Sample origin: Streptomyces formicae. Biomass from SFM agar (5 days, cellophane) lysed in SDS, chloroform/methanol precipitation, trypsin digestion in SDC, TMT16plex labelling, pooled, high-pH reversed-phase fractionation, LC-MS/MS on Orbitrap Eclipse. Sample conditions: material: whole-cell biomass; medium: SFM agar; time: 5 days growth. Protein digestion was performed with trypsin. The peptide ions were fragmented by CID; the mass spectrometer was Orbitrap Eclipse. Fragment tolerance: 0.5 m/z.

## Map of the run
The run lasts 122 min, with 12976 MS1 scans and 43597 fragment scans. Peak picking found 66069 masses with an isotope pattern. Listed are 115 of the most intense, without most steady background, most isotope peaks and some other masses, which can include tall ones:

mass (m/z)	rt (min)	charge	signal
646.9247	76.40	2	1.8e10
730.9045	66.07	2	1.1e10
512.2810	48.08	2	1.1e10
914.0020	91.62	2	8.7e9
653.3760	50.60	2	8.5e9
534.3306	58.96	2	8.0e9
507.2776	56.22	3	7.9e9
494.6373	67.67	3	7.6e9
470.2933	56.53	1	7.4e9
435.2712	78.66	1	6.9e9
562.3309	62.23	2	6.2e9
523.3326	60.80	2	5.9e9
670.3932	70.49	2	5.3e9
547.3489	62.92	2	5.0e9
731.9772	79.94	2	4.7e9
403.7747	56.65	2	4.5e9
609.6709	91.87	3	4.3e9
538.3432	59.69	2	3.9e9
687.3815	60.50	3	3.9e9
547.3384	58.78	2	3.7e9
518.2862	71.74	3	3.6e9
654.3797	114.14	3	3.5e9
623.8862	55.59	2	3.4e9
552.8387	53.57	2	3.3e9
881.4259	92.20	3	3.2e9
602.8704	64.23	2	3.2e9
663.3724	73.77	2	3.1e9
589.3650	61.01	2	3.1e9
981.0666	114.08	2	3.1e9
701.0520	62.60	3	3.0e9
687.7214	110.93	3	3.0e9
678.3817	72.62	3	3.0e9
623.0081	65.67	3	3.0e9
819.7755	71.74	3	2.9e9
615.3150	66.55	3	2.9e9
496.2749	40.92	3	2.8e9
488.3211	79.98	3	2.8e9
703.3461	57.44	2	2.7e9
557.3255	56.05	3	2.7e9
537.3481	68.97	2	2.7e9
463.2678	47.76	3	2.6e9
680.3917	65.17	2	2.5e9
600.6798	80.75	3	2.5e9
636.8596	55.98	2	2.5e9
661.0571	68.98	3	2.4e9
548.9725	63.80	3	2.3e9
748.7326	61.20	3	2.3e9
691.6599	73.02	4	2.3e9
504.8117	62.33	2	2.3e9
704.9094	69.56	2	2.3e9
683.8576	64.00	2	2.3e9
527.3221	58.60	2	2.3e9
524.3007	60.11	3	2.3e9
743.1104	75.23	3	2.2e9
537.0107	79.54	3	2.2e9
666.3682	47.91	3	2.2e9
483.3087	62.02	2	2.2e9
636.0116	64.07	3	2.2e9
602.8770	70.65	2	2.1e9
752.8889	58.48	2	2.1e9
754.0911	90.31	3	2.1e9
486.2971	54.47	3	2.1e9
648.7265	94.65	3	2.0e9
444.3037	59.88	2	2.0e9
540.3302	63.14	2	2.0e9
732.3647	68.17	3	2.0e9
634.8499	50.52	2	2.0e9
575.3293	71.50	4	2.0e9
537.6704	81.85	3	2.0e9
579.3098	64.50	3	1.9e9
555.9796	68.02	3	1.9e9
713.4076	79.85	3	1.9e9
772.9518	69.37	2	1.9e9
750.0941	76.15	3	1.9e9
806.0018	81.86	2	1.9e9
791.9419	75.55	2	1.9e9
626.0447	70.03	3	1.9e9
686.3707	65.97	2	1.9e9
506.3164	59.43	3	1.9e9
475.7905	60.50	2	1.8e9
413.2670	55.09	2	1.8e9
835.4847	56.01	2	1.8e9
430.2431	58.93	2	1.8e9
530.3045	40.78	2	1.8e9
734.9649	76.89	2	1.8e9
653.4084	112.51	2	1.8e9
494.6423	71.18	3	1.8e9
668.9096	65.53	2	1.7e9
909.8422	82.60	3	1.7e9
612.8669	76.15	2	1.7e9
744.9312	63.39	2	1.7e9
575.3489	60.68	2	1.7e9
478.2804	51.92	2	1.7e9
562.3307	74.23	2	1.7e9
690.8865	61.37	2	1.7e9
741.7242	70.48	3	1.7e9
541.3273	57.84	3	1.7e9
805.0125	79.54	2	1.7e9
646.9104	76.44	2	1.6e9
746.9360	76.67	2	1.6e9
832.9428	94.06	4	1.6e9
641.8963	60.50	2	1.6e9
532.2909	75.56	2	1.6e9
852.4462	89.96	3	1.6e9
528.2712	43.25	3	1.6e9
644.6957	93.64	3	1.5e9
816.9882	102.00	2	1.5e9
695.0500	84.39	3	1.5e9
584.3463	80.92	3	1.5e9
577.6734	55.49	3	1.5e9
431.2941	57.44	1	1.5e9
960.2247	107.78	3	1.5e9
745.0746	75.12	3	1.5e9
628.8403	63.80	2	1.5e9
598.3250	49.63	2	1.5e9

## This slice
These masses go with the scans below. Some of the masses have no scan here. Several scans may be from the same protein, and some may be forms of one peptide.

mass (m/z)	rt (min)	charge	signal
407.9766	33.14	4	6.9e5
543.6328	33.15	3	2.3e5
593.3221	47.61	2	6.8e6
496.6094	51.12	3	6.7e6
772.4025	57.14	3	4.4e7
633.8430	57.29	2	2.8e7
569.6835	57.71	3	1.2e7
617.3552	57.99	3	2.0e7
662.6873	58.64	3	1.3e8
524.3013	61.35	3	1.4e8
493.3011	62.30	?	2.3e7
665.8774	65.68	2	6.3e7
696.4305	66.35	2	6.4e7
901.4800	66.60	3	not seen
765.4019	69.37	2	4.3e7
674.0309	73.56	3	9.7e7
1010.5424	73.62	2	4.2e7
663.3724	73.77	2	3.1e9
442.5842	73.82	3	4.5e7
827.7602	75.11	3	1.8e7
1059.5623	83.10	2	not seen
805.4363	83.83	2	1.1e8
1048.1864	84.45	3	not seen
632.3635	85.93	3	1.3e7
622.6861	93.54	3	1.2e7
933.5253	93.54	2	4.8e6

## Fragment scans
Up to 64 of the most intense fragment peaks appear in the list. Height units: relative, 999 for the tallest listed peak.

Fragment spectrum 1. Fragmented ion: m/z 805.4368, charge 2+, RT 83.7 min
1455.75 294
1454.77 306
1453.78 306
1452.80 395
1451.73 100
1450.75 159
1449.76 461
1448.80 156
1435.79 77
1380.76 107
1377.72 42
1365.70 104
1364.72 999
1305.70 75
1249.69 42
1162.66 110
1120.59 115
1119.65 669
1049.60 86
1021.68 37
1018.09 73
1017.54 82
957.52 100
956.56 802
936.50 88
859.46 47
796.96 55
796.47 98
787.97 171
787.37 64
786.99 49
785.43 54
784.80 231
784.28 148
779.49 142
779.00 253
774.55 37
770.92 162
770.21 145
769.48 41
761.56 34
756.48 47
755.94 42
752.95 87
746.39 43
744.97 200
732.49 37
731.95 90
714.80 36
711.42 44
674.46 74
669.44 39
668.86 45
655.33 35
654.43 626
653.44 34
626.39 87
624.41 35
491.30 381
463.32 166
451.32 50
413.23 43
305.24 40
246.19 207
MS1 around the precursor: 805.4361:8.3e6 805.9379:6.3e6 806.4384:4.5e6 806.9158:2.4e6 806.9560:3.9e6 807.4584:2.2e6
Labelled peaks: 246.19 -> y2 +AR, 674.46 -> y6, 859.46 -> y8 +GQ, 956.56 -> y9 +P, 1119.65 -> y10 +Y, 491.30 -> b1 +(tmtpro)-W, 654.43 -> b2 +Y, 936.50 -> b5 +PGQ, 1049.60 -> b6 +I, 1162.66 -> b7 +L, 1249.69 -> b8 +S, 1364.72 -> b9 +D, 1435.79 -> b10 +A, 463.32 -> a1, 626.39 -> a2, 1021.68 -> a6, 796.47 -> precursor-H2O++, 655.33 -> b2 iso1, 957.52 -> y9 iso1, 1120.59 -> y10 iso1, 1365.70 -> b9 iso1
Candidates:
* (tmtpro)-WYPGQILSDAR (confident, 99%)

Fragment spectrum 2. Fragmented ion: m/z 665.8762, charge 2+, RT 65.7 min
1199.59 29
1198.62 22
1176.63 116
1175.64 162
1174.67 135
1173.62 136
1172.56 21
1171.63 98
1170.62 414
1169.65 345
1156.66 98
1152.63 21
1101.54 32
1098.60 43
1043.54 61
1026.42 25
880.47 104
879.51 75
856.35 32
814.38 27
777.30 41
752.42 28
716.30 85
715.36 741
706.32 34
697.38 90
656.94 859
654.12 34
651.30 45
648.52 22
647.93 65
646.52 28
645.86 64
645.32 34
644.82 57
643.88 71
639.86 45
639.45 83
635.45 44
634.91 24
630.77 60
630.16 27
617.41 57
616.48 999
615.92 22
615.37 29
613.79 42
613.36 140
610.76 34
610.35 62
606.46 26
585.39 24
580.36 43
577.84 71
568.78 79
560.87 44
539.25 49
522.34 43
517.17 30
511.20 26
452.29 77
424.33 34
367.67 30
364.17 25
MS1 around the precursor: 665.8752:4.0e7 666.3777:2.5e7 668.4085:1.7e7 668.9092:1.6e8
Labelled peaks: 879.51 -> y7, 452.29 -> b1 +(tmtpro)-F, 580.36 -> b2 +Q, 651.30 -> b3 +A, 752.42 -> b4 +T, 880.47 -> b5 +Q, 1043.54 -> b6 +Y, 1156.66 -> b7 +I, 424.33 -> a1, 656.94 -> precursor-H2O++
Candidates:
* (tmtpro)-FQATQYIR (confident, 99%)

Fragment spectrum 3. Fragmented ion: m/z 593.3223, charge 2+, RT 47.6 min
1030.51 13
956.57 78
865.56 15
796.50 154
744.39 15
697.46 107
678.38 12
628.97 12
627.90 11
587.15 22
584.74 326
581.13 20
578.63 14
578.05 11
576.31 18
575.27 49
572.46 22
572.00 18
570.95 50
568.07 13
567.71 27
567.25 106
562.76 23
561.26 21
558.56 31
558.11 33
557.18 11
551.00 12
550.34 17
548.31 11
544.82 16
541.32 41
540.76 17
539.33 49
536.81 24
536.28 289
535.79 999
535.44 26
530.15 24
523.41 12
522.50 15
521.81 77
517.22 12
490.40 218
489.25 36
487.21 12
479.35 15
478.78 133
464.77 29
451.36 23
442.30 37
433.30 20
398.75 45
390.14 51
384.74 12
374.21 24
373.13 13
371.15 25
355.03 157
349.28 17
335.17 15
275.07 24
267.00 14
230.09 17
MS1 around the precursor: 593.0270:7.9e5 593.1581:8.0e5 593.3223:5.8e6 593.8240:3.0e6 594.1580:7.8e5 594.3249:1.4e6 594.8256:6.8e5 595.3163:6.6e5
Labelled peaks: 390.14 -> y3 +C(cam)NP, 489.25 -> y4 +V, 442.30 -> b1 +(tmtpro)-H, 541.32 -> b2 +V, 697.46 -> b4 +GV, 796.50 -> b5 +V, 956.57 -> b6 +C(cam), 478.78 -> b6++, 535.79 -> b7++ +N, 584.74 -> precursor-H2O++
Candidates:
* (tmtpro)-HVGVVC(cam)NP (confident, 99%)

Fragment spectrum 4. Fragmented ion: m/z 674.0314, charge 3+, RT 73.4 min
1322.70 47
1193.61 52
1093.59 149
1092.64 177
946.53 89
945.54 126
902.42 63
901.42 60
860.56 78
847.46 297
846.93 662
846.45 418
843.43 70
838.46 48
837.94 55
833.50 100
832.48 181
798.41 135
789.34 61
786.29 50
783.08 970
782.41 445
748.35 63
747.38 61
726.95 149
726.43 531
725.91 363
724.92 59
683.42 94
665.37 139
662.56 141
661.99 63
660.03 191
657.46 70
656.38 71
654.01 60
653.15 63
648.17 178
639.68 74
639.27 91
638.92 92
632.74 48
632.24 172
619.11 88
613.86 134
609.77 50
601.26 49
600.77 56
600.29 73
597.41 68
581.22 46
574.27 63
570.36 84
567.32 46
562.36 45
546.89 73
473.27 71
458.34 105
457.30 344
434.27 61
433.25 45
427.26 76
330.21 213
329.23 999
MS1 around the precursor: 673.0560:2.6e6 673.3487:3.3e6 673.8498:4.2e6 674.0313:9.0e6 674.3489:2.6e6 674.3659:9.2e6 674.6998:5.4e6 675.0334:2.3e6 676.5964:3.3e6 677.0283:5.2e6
Labelled peaks: 329.23 -> y3 +PGR, 457.30 -> y4 +Q, 570.36 -> y5 +L, 433.25 -> b1 +(tmtpro)-Q, 562.36 -> b2 +E, 832.48 -> b6, 945.54 -> b7 +L, 1092.64 -> b8 +F, 546.89 -> b8++, 1193.61 -> b9 +T, 597.41 -> b9++, 725.91 -> b11++ +QE, 782.41 -> b12++ +L, 846.93 -> b13++ +Q, 458.34 -> y4 iso1, 833.50 -> b6 iso1, 946.53 -> b7 iso1, 1093.59 -> b8 iso1
Candidates:
* (tmtpro)-QEGGGVLFTQELQPGR (confident, 99%)

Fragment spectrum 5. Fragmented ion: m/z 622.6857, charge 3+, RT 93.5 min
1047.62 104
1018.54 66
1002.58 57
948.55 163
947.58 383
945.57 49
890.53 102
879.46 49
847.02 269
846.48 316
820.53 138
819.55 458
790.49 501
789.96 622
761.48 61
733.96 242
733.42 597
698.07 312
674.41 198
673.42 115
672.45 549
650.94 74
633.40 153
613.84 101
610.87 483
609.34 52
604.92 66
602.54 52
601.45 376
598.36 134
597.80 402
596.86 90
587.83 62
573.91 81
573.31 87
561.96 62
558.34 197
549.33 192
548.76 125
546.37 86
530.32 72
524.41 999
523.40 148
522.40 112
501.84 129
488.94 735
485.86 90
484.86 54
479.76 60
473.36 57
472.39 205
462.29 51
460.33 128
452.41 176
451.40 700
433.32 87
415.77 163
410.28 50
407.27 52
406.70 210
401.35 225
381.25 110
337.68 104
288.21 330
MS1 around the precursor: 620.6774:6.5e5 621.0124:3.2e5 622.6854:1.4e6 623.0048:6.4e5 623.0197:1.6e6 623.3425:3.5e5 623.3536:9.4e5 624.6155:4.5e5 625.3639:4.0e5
Labelled peaks: 288.21 -> y2 +LR, 401.35 -> y3 +L, 472.39 -> y4 +A, 601.45 -> y5 +E, 672.45 -> y6 +A, 819.55 -> y7 +F, 410.28 -> y7++, 890.53 -> y8 +A, 947.58 -> y9 +G, 1018.54 -> y10 +A, 596.86 -> y12++ +SS, 433.32 -> b1 +(tmtpro)-Q, 546.37 -> b2 +L, 674.41 -> b3 +Q, 761.48 -> b4 +S, 488.94 -> b7++ +SAG, 1047.62 -> b8 +A, 524.41 -> b8++, 597.80 -> b9++ +F, 633.40 -> b10++ +A, 698.07 -> b11++ +E, 733.42 -> b12++ +A, 789.96 -> b13++ +L, 846.48 -> b14++ +L, 587.83 -> y12-H2O++, 479.76 -> b7-H2O++, 473.36 -> y4 iso1, 602.54 -> y5 iso1, 673.42 -> y6 iso1, 820.53 -> y7 iso1, 948.55 -> y9 iso1
Candidates:
* (tmtpro)-QLQSSAGAFAEALLR (confident, 99%)

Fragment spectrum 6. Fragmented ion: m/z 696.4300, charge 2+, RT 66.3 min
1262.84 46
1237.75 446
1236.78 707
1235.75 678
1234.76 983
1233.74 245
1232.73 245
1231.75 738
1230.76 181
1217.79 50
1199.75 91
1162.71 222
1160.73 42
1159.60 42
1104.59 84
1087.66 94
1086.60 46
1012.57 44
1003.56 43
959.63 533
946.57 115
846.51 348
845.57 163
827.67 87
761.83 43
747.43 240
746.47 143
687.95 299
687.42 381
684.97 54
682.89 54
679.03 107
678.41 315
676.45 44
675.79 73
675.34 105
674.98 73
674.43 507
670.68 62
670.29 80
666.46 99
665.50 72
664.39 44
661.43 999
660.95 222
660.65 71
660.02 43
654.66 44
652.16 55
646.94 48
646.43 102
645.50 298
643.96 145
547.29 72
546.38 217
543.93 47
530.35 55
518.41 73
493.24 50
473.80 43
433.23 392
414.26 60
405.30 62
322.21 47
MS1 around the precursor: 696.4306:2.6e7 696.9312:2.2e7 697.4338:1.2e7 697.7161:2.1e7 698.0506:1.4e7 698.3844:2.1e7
Labelled peaks: 646.43 -> y6, 747.43 -> y7 +T, 846.51 -> y8 +V, 959.63 -> y9 +I, 433.23 -> b1 +(tmtpro)-Q, 546.38 -> b2 +I, 645.50 -> b3 +V, 746.47 -> b4 +T, 845.57 -> b5 +V, 946.57 -> b6 +T, 1003.56 -> b7 +G, 1104.59 -> b8 +T, 1217.79 -> b9 +L, 530.35 -> y5-NH3, 1086.60 -> b8-H2O, 1087.66 -> b8-NH3, 1199.75 -> b9-H2O, 405.30 -> a1, 518.41 -> a2, 687.42 -> precursor-H2O++
Candidates:
* (tmtpro)-QIVTVTGTLR (confident, 99%)

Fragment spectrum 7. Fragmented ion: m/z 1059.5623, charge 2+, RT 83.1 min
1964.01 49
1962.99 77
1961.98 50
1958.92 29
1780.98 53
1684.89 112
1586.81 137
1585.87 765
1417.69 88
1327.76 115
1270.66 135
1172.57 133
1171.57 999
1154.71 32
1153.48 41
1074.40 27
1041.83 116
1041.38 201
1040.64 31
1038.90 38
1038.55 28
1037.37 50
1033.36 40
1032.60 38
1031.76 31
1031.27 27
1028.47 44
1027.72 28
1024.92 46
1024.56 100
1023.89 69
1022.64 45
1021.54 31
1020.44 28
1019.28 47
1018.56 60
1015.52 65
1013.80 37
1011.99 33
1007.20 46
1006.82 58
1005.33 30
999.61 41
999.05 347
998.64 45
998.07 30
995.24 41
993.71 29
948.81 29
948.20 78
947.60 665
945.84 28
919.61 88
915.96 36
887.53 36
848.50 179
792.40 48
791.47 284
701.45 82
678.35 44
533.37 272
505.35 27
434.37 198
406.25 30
Labelled peaks: 678.35 -> y6, 791.47 -> y7 +L, 1171.57 -> y11, 1270.66 -> y12 +V, 1417.69 -> y13 +F, 1585.87 -> y15 +PA, 1684.89 -> y16 +V, 434.37 -> b1 +(tmtpro)-E, 533.37 -> b2 +V, 701.45 -> b4 +PA, 848.50 -> b5 +F, 947.60 -> b6 +V, 1327.76 -> b10, 1780.98 -> b15, 406.25 -> a1, 505.35 -> a2, 919.61 -> a6, 792.40 -> y7 iso1, 1172.57 -> y11 iso1, 1586.81 -> y15 iso1
Candidates:
* (tmtpro)-EVPAFVPPADLGPGEYR (confident, 99%)

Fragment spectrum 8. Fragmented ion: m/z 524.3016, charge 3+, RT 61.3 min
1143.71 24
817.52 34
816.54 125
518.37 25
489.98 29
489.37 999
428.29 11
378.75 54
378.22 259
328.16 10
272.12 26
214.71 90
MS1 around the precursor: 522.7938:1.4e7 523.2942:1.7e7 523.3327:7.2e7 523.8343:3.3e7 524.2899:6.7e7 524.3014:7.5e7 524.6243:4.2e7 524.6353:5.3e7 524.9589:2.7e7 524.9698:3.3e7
Labelled peaks: 428.29 -> y3 +PRR, 214.71 -> y3++, 272.12 -> y4++ +D, 378.22 -> y6++ +PD, 816.54 -> b5, 1143.71 -> b8 +PDD, 489.37 -> a2, 518.37 -> precursor-H2O+++, 817.52 -> b5 iso1
Candidates:
* (tmtpro)-VLLADPDDPRR (fairly confident, 90%)

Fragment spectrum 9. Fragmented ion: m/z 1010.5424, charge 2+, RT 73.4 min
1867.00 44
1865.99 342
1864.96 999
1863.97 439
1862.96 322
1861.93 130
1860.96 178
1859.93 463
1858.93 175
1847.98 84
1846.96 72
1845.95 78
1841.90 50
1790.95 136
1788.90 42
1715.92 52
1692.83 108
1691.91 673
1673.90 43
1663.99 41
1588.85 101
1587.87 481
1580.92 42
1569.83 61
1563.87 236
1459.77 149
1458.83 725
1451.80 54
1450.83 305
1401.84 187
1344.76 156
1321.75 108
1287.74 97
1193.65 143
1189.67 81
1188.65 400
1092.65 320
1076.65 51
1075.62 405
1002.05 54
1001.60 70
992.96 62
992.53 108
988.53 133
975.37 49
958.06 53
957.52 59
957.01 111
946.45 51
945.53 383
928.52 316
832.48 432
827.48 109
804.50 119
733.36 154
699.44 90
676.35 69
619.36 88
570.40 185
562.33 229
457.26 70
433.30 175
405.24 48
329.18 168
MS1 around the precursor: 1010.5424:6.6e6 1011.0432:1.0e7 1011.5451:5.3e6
Same neutral mass as scan 4, at another charge and at about the same time. Shared peaks include scan 4's b2, b6, b7, b8, b9, y3, y4 and y5.
Labelled peaks: 329.18 -> y3 +PGR, 457.26 -> y4 +Q, 570.40 -> y5 +L, 699.44 -> y6 +E, 827.48 -> y7 +Q, 928.52 -> y8 +T, 1075.62 -> y9 +F, 1188.65 -> y10 +L, 1287.74 -> y11 +V, 1344.76 -> y12 +G, 1401.84 -> y13 +G, 1458.83 -> y14 +G, 1587.87 -> y15 +E, 433.30 -> b1 +(tmtpro)-Q, 562.33 -> b2 +E, 619.36 -> b3 +G, 676.35 -> b4 +G, 733.36 -> b5 +G, 832.48 -> b6 +V, 945.53 -> b7 +L, 1092.65 -> b8 +F, 1193.65 -> b9 +T, 1321.75 -> b10 +Q, 1450.83 -> b11 +E, 1563.87 -> b12 +L, 1691.91 -> b13 +Q, 1788.90 -> b14 +P, 1845.95 -> b15 +G, 1569.83 -> y15-H2O, 1673.90 -> b13-H2O, 405.24 -> a1, 804.50 -> a6, 1663.99 -> a13, 1001.60 -> precursor-H2O++, 946.45 -> b7 iso1, 1076.65 -> y9 iso1, 1189.67 -> y10 iso1, 1451.80 -> b11 iso1, 1459.77 -> y14 iso1, 1588.85 -> y15 iso1, 1692.83 -> b13 iso1, 1846.96 -> b15 iso1
Candidates:
* (tmtpro)-QEGGGVLFTQELQPGR (confident, 99%)

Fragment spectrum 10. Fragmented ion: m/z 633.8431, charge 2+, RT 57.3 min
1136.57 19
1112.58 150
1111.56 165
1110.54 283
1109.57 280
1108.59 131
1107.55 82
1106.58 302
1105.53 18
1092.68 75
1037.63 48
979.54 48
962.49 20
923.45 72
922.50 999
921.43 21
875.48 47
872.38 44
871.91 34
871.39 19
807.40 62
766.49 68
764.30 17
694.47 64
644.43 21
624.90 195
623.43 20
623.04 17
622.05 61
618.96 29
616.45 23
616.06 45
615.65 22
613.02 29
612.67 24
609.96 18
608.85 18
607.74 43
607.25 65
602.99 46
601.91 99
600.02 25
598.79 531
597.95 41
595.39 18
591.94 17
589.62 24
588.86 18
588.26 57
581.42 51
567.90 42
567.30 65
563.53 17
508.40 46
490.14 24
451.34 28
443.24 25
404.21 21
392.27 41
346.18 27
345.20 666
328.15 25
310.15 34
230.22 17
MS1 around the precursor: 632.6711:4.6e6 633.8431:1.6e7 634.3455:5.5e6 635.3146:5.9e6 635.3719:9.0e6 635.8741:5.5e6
Labelled peaks: 345.20 -> y3 +GLR, 644.43 -> y6 +ALD, 875.48 -> y8 +AC(cam), 392.27 -> b1 +(tmtpro)-S, 623.43 -> b3 +AC(cam), 694.47 -> b4 +A, 807.40 -> b5 +L, 922.50 -> b6 +D, 979.54 -> b7 +G, 1092.68 -> b8 +L, 328.15 -> y3-NH3, 443.24 -> y4-NH3, 595.39 -> a3, 624.90 -> precursor-H2O++, 923.45 -> b6 iso1
Candidates:
* (tmtpro)-SAC(cam)ALDGLR (confident, 99%)

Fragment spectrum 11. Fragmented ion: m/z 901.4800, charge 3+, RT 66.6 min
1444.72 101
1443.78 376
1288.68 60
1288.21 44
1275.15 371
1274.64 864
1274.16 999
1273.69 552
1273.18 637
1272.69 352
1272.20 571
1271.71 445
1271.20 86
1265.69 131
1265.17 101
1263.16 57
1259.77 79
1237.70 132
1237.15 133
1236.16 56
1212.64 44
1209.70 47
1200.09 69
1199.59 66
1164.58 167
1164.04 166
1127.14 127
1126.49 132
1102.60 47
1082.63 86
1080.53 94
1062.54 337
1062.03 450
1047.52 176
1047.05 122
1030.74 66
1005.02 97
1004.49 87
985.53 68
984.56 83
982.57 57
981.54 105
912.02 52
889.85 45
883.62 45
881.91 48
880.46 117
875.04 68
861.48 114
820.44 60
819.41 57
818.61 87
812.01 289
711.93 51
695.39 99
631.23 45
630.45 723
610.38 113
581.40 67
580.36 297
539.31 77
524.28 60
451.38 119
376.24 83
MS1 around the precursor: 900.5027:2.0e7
Labelled peaks: 451.38 -> y1 +K(tmtpro), 580.36 -> y2 +E, 695.39 -> y3 +D, 880.46 -> y5 +GQ, 981.54 -> y6 +T, 1080.53 -> y7 +V, 1209.70 -> y8 +E, 1443.78 -> y10 +YA, 1047.05 -> y16++, 1082.63 -> y17++ +A, 1164.58 -> y18++ +Y, 376.24 -> b1 +(tmtpro)-A, 539.31 -> b2 +Y, 610.38 -> b3 +A, 820.44 -> b5 +PL, 524.28 -> b7++ +AR, 1259.77 -> b9 +PD, 630.45 -> b9++, 711.93 -> b10++ +Y, 812.01 -> b12++ +AE, 861.48 -> b13++ +V, 912.02 -> b14++ +T, 1005.02 -> b16++ +GQ, 1062.03 -> b17++ +D, 1126.49 -> b18++ +E, 1030.74 -> b7-NH3, 581.40 -> y2 iso1, 982.57 -> y6 iso1, 1444.72 -> y10 iso1
Candidates:
* (tmtpro)-AYAPLARPDYAEVTGQDEK(tmtpro) (confident, 99%)

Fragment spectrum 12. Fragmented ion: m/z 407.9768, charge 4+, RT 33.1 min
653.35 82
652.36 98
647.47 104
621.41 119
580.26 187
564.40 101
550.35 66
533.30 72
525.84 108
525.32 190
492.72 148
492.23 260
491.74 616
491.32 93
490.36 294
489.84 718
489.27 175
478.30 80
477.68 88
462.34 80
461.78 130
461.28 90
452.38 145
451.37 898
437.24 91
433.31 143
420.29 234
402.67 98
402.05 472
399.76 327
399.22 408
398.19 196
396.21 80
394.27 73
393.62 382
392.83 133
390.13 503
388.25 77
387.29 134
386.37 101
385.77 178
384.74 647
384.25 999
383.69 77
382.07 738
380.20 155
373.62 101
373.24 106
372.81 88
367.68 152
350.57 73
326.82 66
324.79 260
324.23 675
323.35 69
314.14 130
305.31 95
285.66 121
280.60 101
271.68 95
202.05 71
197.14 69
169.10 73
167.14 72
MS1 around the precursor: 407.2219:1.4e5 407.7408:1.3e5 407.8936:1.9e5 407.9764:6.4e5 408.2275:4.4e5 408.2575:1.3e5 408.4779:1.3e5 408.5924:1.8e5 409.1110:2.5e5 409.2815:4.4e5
Labelled peaks: 451.37 -> y1 +K(tmtpro), 550.35 -> y2 +V, 647.47 -> y3 +P, 324.23 -> y3++, 392.83 -> y4++ +H, 461.28 -> y5++ +H, 489.84 -> y6++ +G, 525.32 -> y7++ +A, 420.29 -> b1 +(tmtpro)-D, 580.26 -> b2 +C(cam), 491.74 -> b6++, 393.62 -> b8+++ +PV, 433.31 -> y1-H2O, 533.30 -> y2-NH3, 452.38 -> y1 iso1
Candidates:
* (tmtpro)-DC(cam)AGHHPVK(tmtpro) (confident, 99%)

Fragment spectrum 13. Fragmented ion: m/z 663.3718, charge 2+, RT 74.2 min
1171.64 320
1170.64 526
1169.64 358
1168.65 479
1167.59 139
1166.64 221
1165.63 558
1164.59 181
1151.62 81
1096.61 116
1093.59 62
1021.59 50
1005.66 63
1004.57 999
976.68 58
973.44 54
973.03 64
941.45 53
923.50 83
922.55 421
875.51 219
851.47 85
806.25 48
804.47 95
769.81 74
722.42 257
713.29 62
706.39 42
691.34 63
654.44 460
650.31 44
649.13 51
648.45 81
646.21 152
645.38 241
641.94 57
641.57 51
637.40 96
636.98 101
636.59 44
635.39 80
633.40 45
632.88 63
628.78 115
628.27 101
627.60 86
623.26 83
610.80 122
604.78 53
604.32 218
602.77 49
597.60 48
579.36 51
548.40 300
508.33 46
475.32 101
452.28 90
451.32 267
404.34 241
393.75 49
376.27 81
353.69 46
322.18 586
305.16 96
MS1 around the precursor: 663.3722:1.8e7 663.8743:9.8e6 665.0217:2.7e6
Labelled peaks: 322.18 -> y2 +FR, 451.32 -> y3 +E, 635.39 -> y5 +LA, 722.42 -> y6 +S, 851.47 -> y7 +E, 922.55 -> y8 +A, 404.34 -> b1 +(tmtpro)-V, 475.32 -> b2 +A, 604.32 -> b3 +E, 691.34 -> b4 +S, 804.47 -> b5 +L, 875.51 -> b6 +A, 1004.57 -> b7 +E, 1151.62 -> b8 +F, 305.16 -> y2-NH3, 376.27 -> a1, 654.44 -> precursor-H2O++, 452.28 -> y3 iso1, 923.50 -> y8 iso1, 1005.66 -> b7 iso1
Candidates:
* (tmtpro)-VAESLAEFR (confident, 99%)

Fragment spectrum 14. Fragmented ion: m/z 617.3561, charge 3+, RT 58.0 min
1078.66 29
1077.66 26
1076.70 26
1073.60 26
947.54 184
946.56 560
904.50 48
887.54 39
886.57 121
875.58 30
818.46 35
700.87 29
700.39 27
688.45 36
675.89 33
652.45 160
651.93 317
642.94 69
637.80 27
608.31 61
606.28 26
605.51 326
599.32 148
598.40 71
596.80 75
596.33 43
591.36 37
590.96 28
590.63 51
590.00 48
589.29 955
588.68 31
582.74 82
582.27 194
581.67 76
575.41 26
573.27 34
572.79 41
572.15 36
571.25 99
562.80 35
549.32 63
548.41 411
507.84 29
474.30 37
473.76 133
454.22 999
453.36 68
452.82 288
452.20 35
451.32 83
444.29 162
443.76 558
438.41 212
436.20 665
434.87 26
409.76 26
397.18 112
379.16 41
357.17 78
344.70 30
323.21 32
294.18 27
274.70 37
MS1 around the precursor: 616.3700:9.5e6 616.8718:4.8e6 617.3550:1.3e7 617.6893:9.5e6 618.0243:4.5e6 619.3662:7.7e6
Labelled peaks: 451.32 -> y1 +K(tmtpro), 548.41 -> y2 +P, 904.50 -> y6, 452.82 -> y6++, 818.46 -> b5, 875.58 -> b6 +G, 438.41 -> b6++, 946.56 -> b7 +A, 473.76 -> b7++, 651.93 -> b11++, 688.45 -> y4-H2O, 886.57 -> y6-H2O, 443.76 -> y6-H2O++, 549.32 -> y2 iso1, 887.54 -> y6-H2O iso1, 947.54 -> b7 iso1
Candidates:
* (tmtpro)-LAEEAGAPTGTPK(tmtpro) (fairly confident, 90%)

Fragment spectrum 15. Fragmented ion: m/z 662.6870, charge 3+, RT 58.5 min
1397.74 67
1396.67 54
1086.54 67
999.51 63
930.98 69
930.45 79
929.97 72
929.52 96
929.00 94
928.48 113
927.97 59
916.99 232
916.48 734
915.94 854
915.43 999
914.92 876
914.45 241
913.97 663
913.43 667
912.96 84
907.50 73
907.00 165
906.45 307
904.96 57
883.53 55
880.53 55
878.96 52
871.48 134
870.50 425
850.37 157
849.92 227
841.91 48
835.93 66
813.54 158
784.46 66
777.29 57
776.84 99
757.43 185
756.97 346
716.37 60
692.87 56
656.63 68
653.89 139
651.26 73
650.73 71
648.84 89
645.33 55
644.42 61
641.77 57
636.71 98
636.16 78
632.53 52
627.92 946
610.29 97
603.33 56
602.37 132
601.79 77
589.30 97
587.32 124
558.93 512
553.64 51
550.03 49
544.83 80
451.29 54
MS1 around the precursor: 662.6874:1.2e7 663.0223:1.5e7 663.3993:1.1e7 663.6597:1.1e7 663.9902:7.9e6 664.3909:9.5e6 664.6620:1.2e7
Labelled peaks: 602.37 -> y4, 716.37 -> y6 +GG, 813.54 -> y7 +P, 870.50 -> y8 +G, 999.51 -> y9 +E, 1086.54 -> y10 +S, 1396.67 -> y14, 776.84 -> y15++ +R, 558.93 -> b8++, 587.32 -> b9++ +G, 636.16 -> b10++ +P, 692.87 -> b12++ +GG, 756.97 -> b13++ +Q, 849.92 -> b14++ +W, 906.45 -> b15++ +L, 784.46 -> b5-NH3, 883.53 -> b6-NH3, 603.33 -> y4 iso1, 871.48 -> y8 iso1
Candidates:
* (tmtpro)-ERPGGVSEGPGGQWLR (confident, 99%)

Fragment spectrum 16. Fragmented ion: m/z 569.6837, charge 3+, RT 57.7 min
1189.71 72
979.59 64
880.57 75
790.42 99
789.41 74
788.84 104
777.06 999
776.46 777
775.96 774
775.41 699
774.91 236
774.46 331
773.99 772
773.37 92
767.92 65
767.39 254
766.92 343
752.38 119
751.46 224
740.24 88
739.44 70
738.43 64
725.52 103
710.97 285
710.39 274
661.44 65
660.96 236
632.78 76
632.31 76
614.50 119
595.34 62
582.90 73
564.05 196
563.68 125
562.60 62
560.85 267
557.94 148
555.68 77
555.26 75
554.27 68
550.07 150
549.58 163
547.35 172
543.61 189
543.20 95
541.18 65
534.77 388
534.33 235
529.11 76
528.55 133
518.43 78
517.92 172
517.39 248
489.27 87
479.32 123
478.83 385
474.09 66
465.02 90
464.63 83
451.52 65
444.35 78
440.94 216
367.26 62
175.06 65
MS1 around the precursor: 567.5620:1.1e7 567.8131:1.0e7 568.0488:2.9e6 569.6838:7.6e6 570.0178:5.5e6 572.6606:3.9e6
Labelled peaks: 175.06 -> y1 +R, 444.35 -> y4 +GVL, 543.61 -> y5 +V, 614.50 -> y6 +A, 751.46 -> y7 +H, 880.57 -> y8 +E, 440.94 -> y8++, 979.59 -> y9 +V, 1189.71 -> y11 +PL, 595.34 -> y11++, 478.83 -> b6++, 582.90 -> b8++ +HA, 632.31 -> b9++ +V, 660.96 -> b10++ +G, 766.92 -> b12++ +VL, 710.39 -> b11++ or b4-H2O, 564.05 -> precursor-H2O+++, 752.38 -> y7 iso1
Candidates:
* (tmtpro)-GRPLVEHAVGVLR (confident, 99%)

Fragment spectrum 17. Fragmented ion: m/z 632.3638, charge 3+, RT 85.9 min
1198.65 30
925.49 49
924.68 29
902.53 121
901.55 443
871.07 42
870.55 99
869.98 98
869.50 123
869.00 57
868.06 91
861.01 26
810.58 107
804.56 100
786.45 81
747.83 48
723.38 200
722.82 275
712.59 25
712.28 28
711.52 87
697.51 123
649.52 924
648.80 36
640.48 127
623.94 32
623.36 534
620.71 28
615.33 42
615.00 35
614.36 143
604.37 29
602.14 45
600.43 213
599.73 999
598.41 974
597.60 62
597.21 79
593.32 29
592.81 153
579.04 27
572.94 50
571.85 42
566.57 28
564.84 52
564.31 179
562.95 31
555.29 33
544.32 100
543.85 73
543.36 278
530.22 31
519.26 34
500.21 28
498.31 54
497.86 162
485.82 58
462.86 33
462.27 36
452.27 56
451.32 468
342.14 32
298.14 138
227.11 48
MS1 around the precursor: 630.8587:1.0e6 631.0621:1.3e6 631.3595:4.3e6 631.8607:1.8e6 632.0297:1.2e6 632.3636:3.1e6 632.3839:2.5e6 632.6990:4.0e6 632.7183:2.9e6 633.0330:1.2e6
Labelled peaks: 451.32 -> y1 +K(tmtpro), 598.41 -> y2 +F, 697.51 -> y3 +V, 497.86 -> y6++ +PEA, 786.45 -> b5, 901.55 -> b6 +D, 564.31 -> b8++ +PE, 1198.65 -> b9 +A, 599.73 -> b9++, 649.52 -> b10++ +V, 722.82 -> b11++ +F, 640.48 -> b10-H2O++, 452.27 -> y1 iso1, 902.53 -> b6 iso1
Candidates:
* (tmtpro)-PAELADPEAVFK(tmtpro) (confident, 99%)

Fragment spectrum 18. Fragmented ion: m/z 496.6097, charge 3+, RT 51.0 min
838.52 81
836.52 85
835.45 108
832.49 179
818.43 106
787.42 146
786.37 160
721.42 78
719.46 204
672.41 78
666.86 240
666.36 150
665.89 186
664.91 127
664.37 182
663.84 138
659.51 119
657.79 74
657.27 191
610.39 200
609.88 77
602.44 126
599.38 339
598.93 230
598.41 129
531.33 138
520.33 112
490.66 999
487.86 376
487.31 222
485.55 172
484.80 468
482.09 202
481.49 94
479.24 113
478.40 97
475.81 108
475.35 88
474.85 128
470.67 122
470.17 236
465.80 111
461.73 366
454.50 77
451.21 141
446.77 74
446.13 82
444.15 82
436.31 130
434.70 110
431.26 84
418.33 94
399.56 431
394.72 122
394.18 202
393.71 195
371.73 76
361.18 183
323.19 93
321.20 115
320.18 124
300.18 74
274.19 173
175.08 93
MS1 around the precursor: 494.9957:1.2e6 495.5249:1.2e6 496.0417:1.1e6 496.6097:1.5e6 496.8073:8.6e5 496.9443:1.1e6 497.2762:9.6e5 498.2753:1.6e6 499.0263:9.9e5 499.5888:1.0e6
Labelled peaks: 175.08 -> y1 +R, 361.18 -> y3 +GE, 599.38 -> y5 +TH, 300.18 -> y5++, 479.24 -> y9++, 418.33 -> b1 +(tmtpro)-L, 531.33 -> b2 +L, 602.44 -> b3 +A, 659.51 -> b4 +G, 657.27 -> b10++, 371.73 -> b5-H2O++, 490.66 -> precursor-H2O+++
Candidates:
* (tmtpro)-LLAGTETHGER (confident, 98%)

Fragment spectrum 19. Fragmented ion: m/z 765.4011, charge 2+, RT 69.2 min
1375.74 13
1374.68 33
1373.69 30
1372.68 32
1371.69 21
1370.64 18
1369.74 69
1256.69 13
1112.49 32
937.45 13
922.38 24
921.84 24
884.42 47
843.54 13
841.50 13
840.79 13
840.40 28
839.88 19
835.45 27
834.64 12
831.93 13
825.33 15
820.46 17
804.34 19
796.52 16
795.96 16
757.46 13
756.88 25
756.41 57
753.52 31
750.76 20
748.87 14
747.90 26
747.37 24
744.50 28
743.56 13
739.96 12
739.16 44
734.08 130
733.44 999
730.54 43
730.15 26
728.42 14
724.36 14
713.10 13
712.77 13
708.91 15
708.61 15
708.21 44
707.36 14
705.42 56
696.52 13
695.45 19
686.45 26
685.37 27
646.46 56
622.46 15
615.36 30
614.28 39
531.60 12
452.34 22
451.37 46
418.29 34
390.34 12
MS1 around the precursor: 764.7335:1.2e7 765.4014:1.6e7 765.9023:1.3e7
Labelled peaks: 884.42 -> y7, 1112.49 -> y9 +ID, 418.29 -> b1 +(tmtpro)-L, 646.46 -> b3 +ID, 733.44 -> a4, 756.41 -> precursor-H2O++
Candidates:
* (tmtpro)-LIDDM(ox)FATQR (fairly confident, 90%)

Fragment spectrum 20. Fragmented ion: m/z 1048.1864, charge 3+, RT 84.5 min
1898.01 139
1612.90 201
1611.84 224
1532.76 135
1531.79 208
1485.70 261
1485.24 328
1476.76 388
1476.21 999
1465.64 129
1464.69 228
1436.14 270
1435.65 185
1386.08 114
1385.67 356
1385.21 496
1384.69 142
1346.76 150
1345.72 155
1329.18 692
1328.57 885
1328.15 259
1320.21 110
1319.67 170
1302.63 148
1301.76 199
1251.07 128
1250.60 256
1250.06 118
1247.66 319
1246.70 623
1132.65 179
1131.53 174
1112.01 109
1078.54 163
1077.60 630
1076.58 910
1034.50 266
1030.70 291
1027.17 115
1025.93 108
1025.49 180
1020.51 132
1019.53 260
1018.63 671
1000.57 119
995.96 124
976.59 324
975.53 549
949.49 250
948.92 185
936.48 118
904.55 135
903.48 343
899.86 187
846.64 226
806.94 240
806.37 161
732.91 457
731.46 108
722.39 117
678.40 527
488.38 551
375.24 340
Labelled peaks: 375.24 -> y3 +TVR, 488.38 -> y4 +L, 731.46 -> y7 +SGV, 903.48 -> y9 +GD, 1018.63 -> y10 +D, 1131.53 -> y11 +I, 1246.70 -> y12 +D, 1345.72 -> y13 +V, 1531.79 -> y15 +GE, 1034.50 -> y19++, 678.40 -> b4, 975.53 -> b7 +PAE, 1076.58 -> b8 +T, 1301.76 -> b10 +PQ, 1464.69 -> b11 +Y, 732.91 -> b11++, 1611.84 -> b12 +F, 899.86 -> b14++ +GE, 948.92 -> b15++ +V, 1250.06 -> b21++, 1328.57 -> b23++ +GV, 1435.65 -> b25++ +LT, 1000.57 -> y10-H2O, 846.64 -> y8 or b6, 1025.49 -> y19-NH3++ or y19-H2O++, 904.55 -> y9 iso1, 976.59 -> b7 iso1, 1019.53 -> y10 iso1, 1077.60 -> b8 iso1, 1247.66 -> y12 iso1, 1302.63 -> b10 iso1, 1346.76 -> y13 iso1, 1465.64 -> b11 iso1, 1532.76 -> y15 iso1, 1612.90 -> b12 iso1
Candidates:
* (tmtpro)-ANTSPAETPQYFGEVDIDGDSGVLTVR (confident, 99%)

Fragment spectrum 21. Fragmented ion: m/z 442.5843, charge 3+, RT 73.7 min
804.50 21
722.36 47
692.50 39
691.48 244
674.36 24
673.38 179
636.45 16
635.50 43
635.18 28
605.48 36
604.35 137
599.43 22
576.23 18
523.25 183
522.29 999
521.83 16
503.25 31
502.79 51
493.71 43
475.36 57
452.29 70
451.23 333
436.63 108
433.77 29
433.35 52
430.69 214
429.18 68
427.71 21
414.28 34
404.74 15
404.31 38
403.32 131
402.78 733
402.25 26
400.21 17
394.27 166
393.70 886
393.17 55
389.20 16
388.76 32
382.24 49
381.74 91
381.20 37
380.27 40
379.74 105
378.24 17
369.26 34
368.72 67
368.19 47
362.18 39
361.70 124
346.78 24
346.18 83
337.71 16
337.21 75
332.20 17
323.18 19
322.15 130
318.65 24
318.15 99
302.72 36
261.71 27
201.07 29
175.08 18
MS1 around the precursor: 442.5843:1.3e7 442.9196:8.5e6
Same neutral mass as scan 13, at another charge and at about the same time. The peaks in common include scan 13's b2, b3, b4, b5, y2, y3, y5 and y6.
Labelled peaks: 175.08 -> y1 +R, 322.15 -> y2 +F, 451.23 -> y3 +E, 522.29 -> y4 +A, 261.71 -> y4++, 635.50 -> y5 +L, 318.15 -> y5++, 722.36 -> y6 +S, 361.70 -> y6++, 475.36 -> b2 +(tmtpro)-VA, 604.35 -> b3 +E, 691.48 -> b4 +S, 346.18 -> b4++, 804.50 -> b5 +L, 402.78 -> b5++, 502.79 -> b7++ +AE, 673.38 -> b4-H2O, 393.70 -> b5-H2O++, 436.63 -> precursor-H2O+++, 452.29 -> y3 iso1, 523.25 -> y4 iso1, 605.48 -> b3 iso1, 636.45 -> y5 iso1, 674.36 -> b4-H2O iso1, 692.50 -> b4 iso1
Candidates:
* (tmtpro)-VAESLAEFR (confident, 99%)

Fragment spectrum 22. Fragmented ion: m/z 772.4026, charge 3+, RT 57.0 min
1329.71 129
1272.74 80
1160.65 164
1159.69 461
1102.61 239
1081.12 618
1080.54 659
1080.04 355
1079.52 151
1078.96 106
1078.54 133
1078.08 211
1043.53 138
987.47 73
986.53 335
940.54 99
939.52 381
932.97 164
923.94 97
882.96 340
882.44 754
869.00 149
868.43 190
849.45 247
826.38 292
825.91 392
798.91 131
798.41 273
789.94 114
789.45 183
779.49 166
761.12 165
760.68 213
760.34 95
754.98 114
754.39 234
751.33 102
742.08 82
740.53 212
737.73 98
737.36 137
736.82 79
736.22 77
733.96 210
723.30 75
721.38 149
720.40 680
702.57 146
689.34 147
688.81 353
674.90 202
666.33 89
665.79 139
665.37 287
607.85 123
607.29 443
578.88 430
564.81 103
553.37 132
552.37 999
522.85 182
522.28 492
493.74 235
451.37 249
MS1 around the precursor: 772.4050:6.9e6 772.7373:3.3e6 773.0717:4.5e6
Labelled peaks: 451.37 -> y1 +K(tmtpro), 552.37 -> y2 +T, 779.49 -> y4 +NI, 939.52 -> y5 +C(cam), 1102.61 -> y6 +Y, 1159.69 -> y7 +G, 1272.74 -> y8 +L, 1329.71 -> y9 +G, 733.96 -> y10++ +H, 798.41 -> y11++ +E, 720.40 -> b4, 849.45 -> b5 +E, 986.53 -> b6 +H, 493.74 -> b6++, 1043.53 -> b7 +G, 522.28 -> b7++, 578.88 -> b8++ +L, 607.29 -> b9++ +G, 688.81 -> b10++ +Y, 825.91 -> b12++ +C(cam)N, 882.44 -> b13++ +I, 932.97 -> b14++ +T, 923.94 -> b14-H2O++, 665.37 -> y9++ or y3, 553.37 -> y2 iso1, 721.38 -> b4 iso1, 940.54 -> y5 iso1, 987.47 -> b6 iso1, 1160.65 -> y7 iso1
Candidates:
* (tmtpro)-TAQDEHGLGYC(cam)NITK(tmtpro) (confident, 99%)

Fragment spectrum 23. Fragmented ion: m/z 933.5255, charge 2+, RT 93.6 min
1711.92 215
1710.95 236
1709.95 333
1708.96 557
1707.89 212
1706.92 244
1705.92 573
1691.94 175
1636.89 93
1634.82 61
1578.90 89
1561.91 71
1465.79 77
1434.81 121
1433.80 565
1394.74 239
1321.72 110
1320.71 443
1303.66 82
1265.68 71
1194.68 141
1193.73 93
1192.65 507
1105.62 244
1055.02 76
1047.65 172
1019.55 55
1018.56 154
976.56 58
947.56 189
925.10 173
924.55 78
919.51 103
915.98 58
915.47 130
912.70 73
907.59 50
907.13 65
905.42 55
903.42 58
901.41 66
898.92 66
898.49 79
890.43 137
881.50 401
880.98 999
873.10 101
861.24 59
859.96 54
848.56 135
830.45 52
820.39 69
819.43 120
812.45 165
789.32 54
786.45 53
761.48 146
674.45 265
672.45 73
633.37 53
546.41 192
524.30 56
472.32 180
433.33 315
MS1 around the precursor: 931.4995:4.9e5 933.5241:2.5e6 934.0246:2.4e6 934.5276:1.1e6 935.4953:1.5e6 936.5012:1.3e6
Same neutral mass as scan 5, in a different charge state and at about the same time. Shared peaks include scan 5's b4, b8, y4, y6, y7, y8, y9 and y10.
Labelled peaks: 472.32 -> y4, 672.45 -> y6 +AE, 819.43 -> y7 +F, 890.43 -> y8 +A, 947.56 -> y9 +G, 1018.56 -> y10 +A, 1105.62 -> y11 +S, 1192.65 -> y12 +S, 1320.71 -> y13 +Q, 1433.80 -> y14 +L, 433.33 -> b1 +(tmtpro)-Q, 546.41 -> b2 +L, 674.45 -> b3 +Q, 761.48 -> b4 +S, 848.56 -> b5 +S, 919.51 -> b6 +A, 976.56 -> b7 +G, 1047.65 -> b8 +A, 1194.68 -> b9 +F, 1265.68 -> b10 +A, 1394.74 -> b11 +E, 1465.79 -> b12 +A, 1578.90 -> b13 +L, 1691.94 -> b14 +L, 1303.66 -> y13-NH3, 830.45 -> b5-H2O, 901.41 -> b6-H2O, 1561.91 -> b13-NH3, 924.55 -> precursor-H2O++, 820.39 -> y7 iso1, 1193.73 -> y12 iso1, 1321.72 -> y13 iso1, 1434.81 -> y14 iso1
Candidates:
* (tmtpro)-QLQSSAGAFAEALLR (confident, 99%)

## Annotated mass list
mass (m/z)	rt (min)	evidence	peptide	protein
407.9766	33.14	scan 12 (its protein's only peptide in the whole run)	(tmtpro)-DC(cam)AGHHPVK(tmtpro)	Uncharacterized protein (A0A291Q7X2) (rests on one peptide)
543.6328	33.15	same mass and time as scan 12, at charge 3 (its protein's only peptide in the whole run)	(tmtpro)-DC(cam)AGHHPVK(tmtpro)	Uncharacterized protein (A0A291Q7X2) (rests on one peptide)
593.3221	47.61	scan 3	(tmtpro)-HVGVVC(cam)NP	def
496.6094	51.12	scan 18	(tmtpro)-LLAGTETHGER	Putative membrane protein (A0A291QES8)
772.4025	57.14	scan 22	(tmtpro)-TAQDEHGLGYC(cam)NITK(tmtpro)	Succinate dehydrogenase iron-sulfur protein (A0A291QFI7)
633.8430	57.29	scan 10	(tmtpro)-SAC(cam)ALDGLR	Uncharacterized protein (A0A291Q3F3)
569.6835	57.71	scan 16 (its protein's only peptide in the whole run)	(tmtpro)-GRPLVEHAVGVLR	CTP:molybdopterin cytidylyltransferase (A0A291QJ78) (rests on one peptide)
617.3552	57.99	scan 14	(tmtpro)-LAEEAGAPTGTPK(tmtpro)	PKS ACP (A0A291QJR8)
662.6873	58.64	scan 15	(tmtpro)-ERPGGVSEGPGGQWLR	Putative membrane protein (A0A291QES8)
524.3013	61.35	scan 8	(tmtpro)-VLLADPDDPRR	Putative secreted alkaline phosphatase (A0A291Q135)
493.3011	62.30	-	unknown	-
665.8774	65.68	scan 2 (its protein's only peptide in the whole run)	(tmtpro)-FQATQYIR	Phenylalanine-4-hydroxylase (A0A291Q0Q3) (rests on one peptide)
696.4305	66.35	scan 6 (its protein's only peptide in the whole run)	(tmtpro)-QIVTVTGTLR	DNA-binding protein (A0A291QHU6) (rests on one peptide)
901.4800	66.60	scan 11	(tmtpro)-AYAPLARPDYAEVTGQDEK(tmtpro)	def
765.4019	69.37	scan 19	(tmtpro)-LIDDM(ox)FATQR	def
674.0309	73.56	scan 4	(tmtpro)-QEGGGVLFTQELQPGR	Putative secreted alkaline phosphatase (A0A291Q135)
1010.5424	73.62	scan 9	(tmtpro)-QEGGGVLFTQELQPGR	Putative secreted alkaline phosphatase (A0A291Q135)
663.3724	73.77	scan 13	(tmtpro)-VAESLAEFR	Putative secreted alkaline phosphatase (A0A291Q135)
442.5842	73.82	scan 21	(tmtpro)-VAESLAEFR	Putative secreted alkaline phosphatase (A0A291Q135)
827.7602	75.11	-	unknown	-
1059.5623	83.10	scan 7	(tmtpro)-EVPAFVPPADLGPGEYR	Succinate dehydrogenase iron-sulfur protein (A0A291QFI7)
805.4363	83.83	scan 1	(tmtpro)-WYPGQILSDAR	Putative secreted alkaline phosphatase (A0A291Q135)
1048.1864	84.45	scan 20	(tmtpro)-ANTSPAETPQYFGEVDIDGDSGVLTVR	Putative secreted alkaline phosphatase (A0A291Q135)
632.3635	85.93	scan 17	(tmtpro)-PAELADPEAVFK(tmtpro)	PKS ACP (A0A291QJR8)
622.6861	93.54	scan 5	(tmtpro)-QLQSSAGAFAEALLR	Uncharacterized protein (A0A291Q3F3)
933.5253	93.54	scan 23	(tmtpro)-QLQSSAGAFAEALLR	Uncharacterized protein (A0A291Q3F3)

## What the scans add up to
- Scans 1, 4, 8, 9, 13, 20 and 21: 5 peptides of Putative secreted alkaline phosphatase (KY5_0421, A0A291Q135). These scans cover residues 118-128, 220-228, 262-272, 479-505 and 508-523 of its 526 residues.
- Scans 3, 11 and 19: 3 peptides of Peptide deformylase (def, A0A291QFZ6). These scans cover residues 69-78, 109-116 and 141-159 of its 216 residues.
- Scans 5, 10 and 23: 2 peptides of Uncharacterized protein (KY5_1008, A0A291Q3F3). These scans cover residues 190-204 and 518-526 of its 675 residues.
- Scans 7 and 22: 2 peptides of Succinate dehydrogenase iron-sulfur protein (KY5_5205c, A0A291QFI7). These scans cover residues 114-130 and 198-212 of its 256 residues.
- Scans 14 and 17: 2 peptides of PKS ACP (KY5_6667c, A0A291QJR8). These scans cover residues 26-37 and 82-94 of its 96 residues.
- Scans 15 and 18: 2 peptides of Putative membrane protein (KY5_5094c, A0A291QES8). These scans cover residues 82-92 and 110-125 of its 372 residues.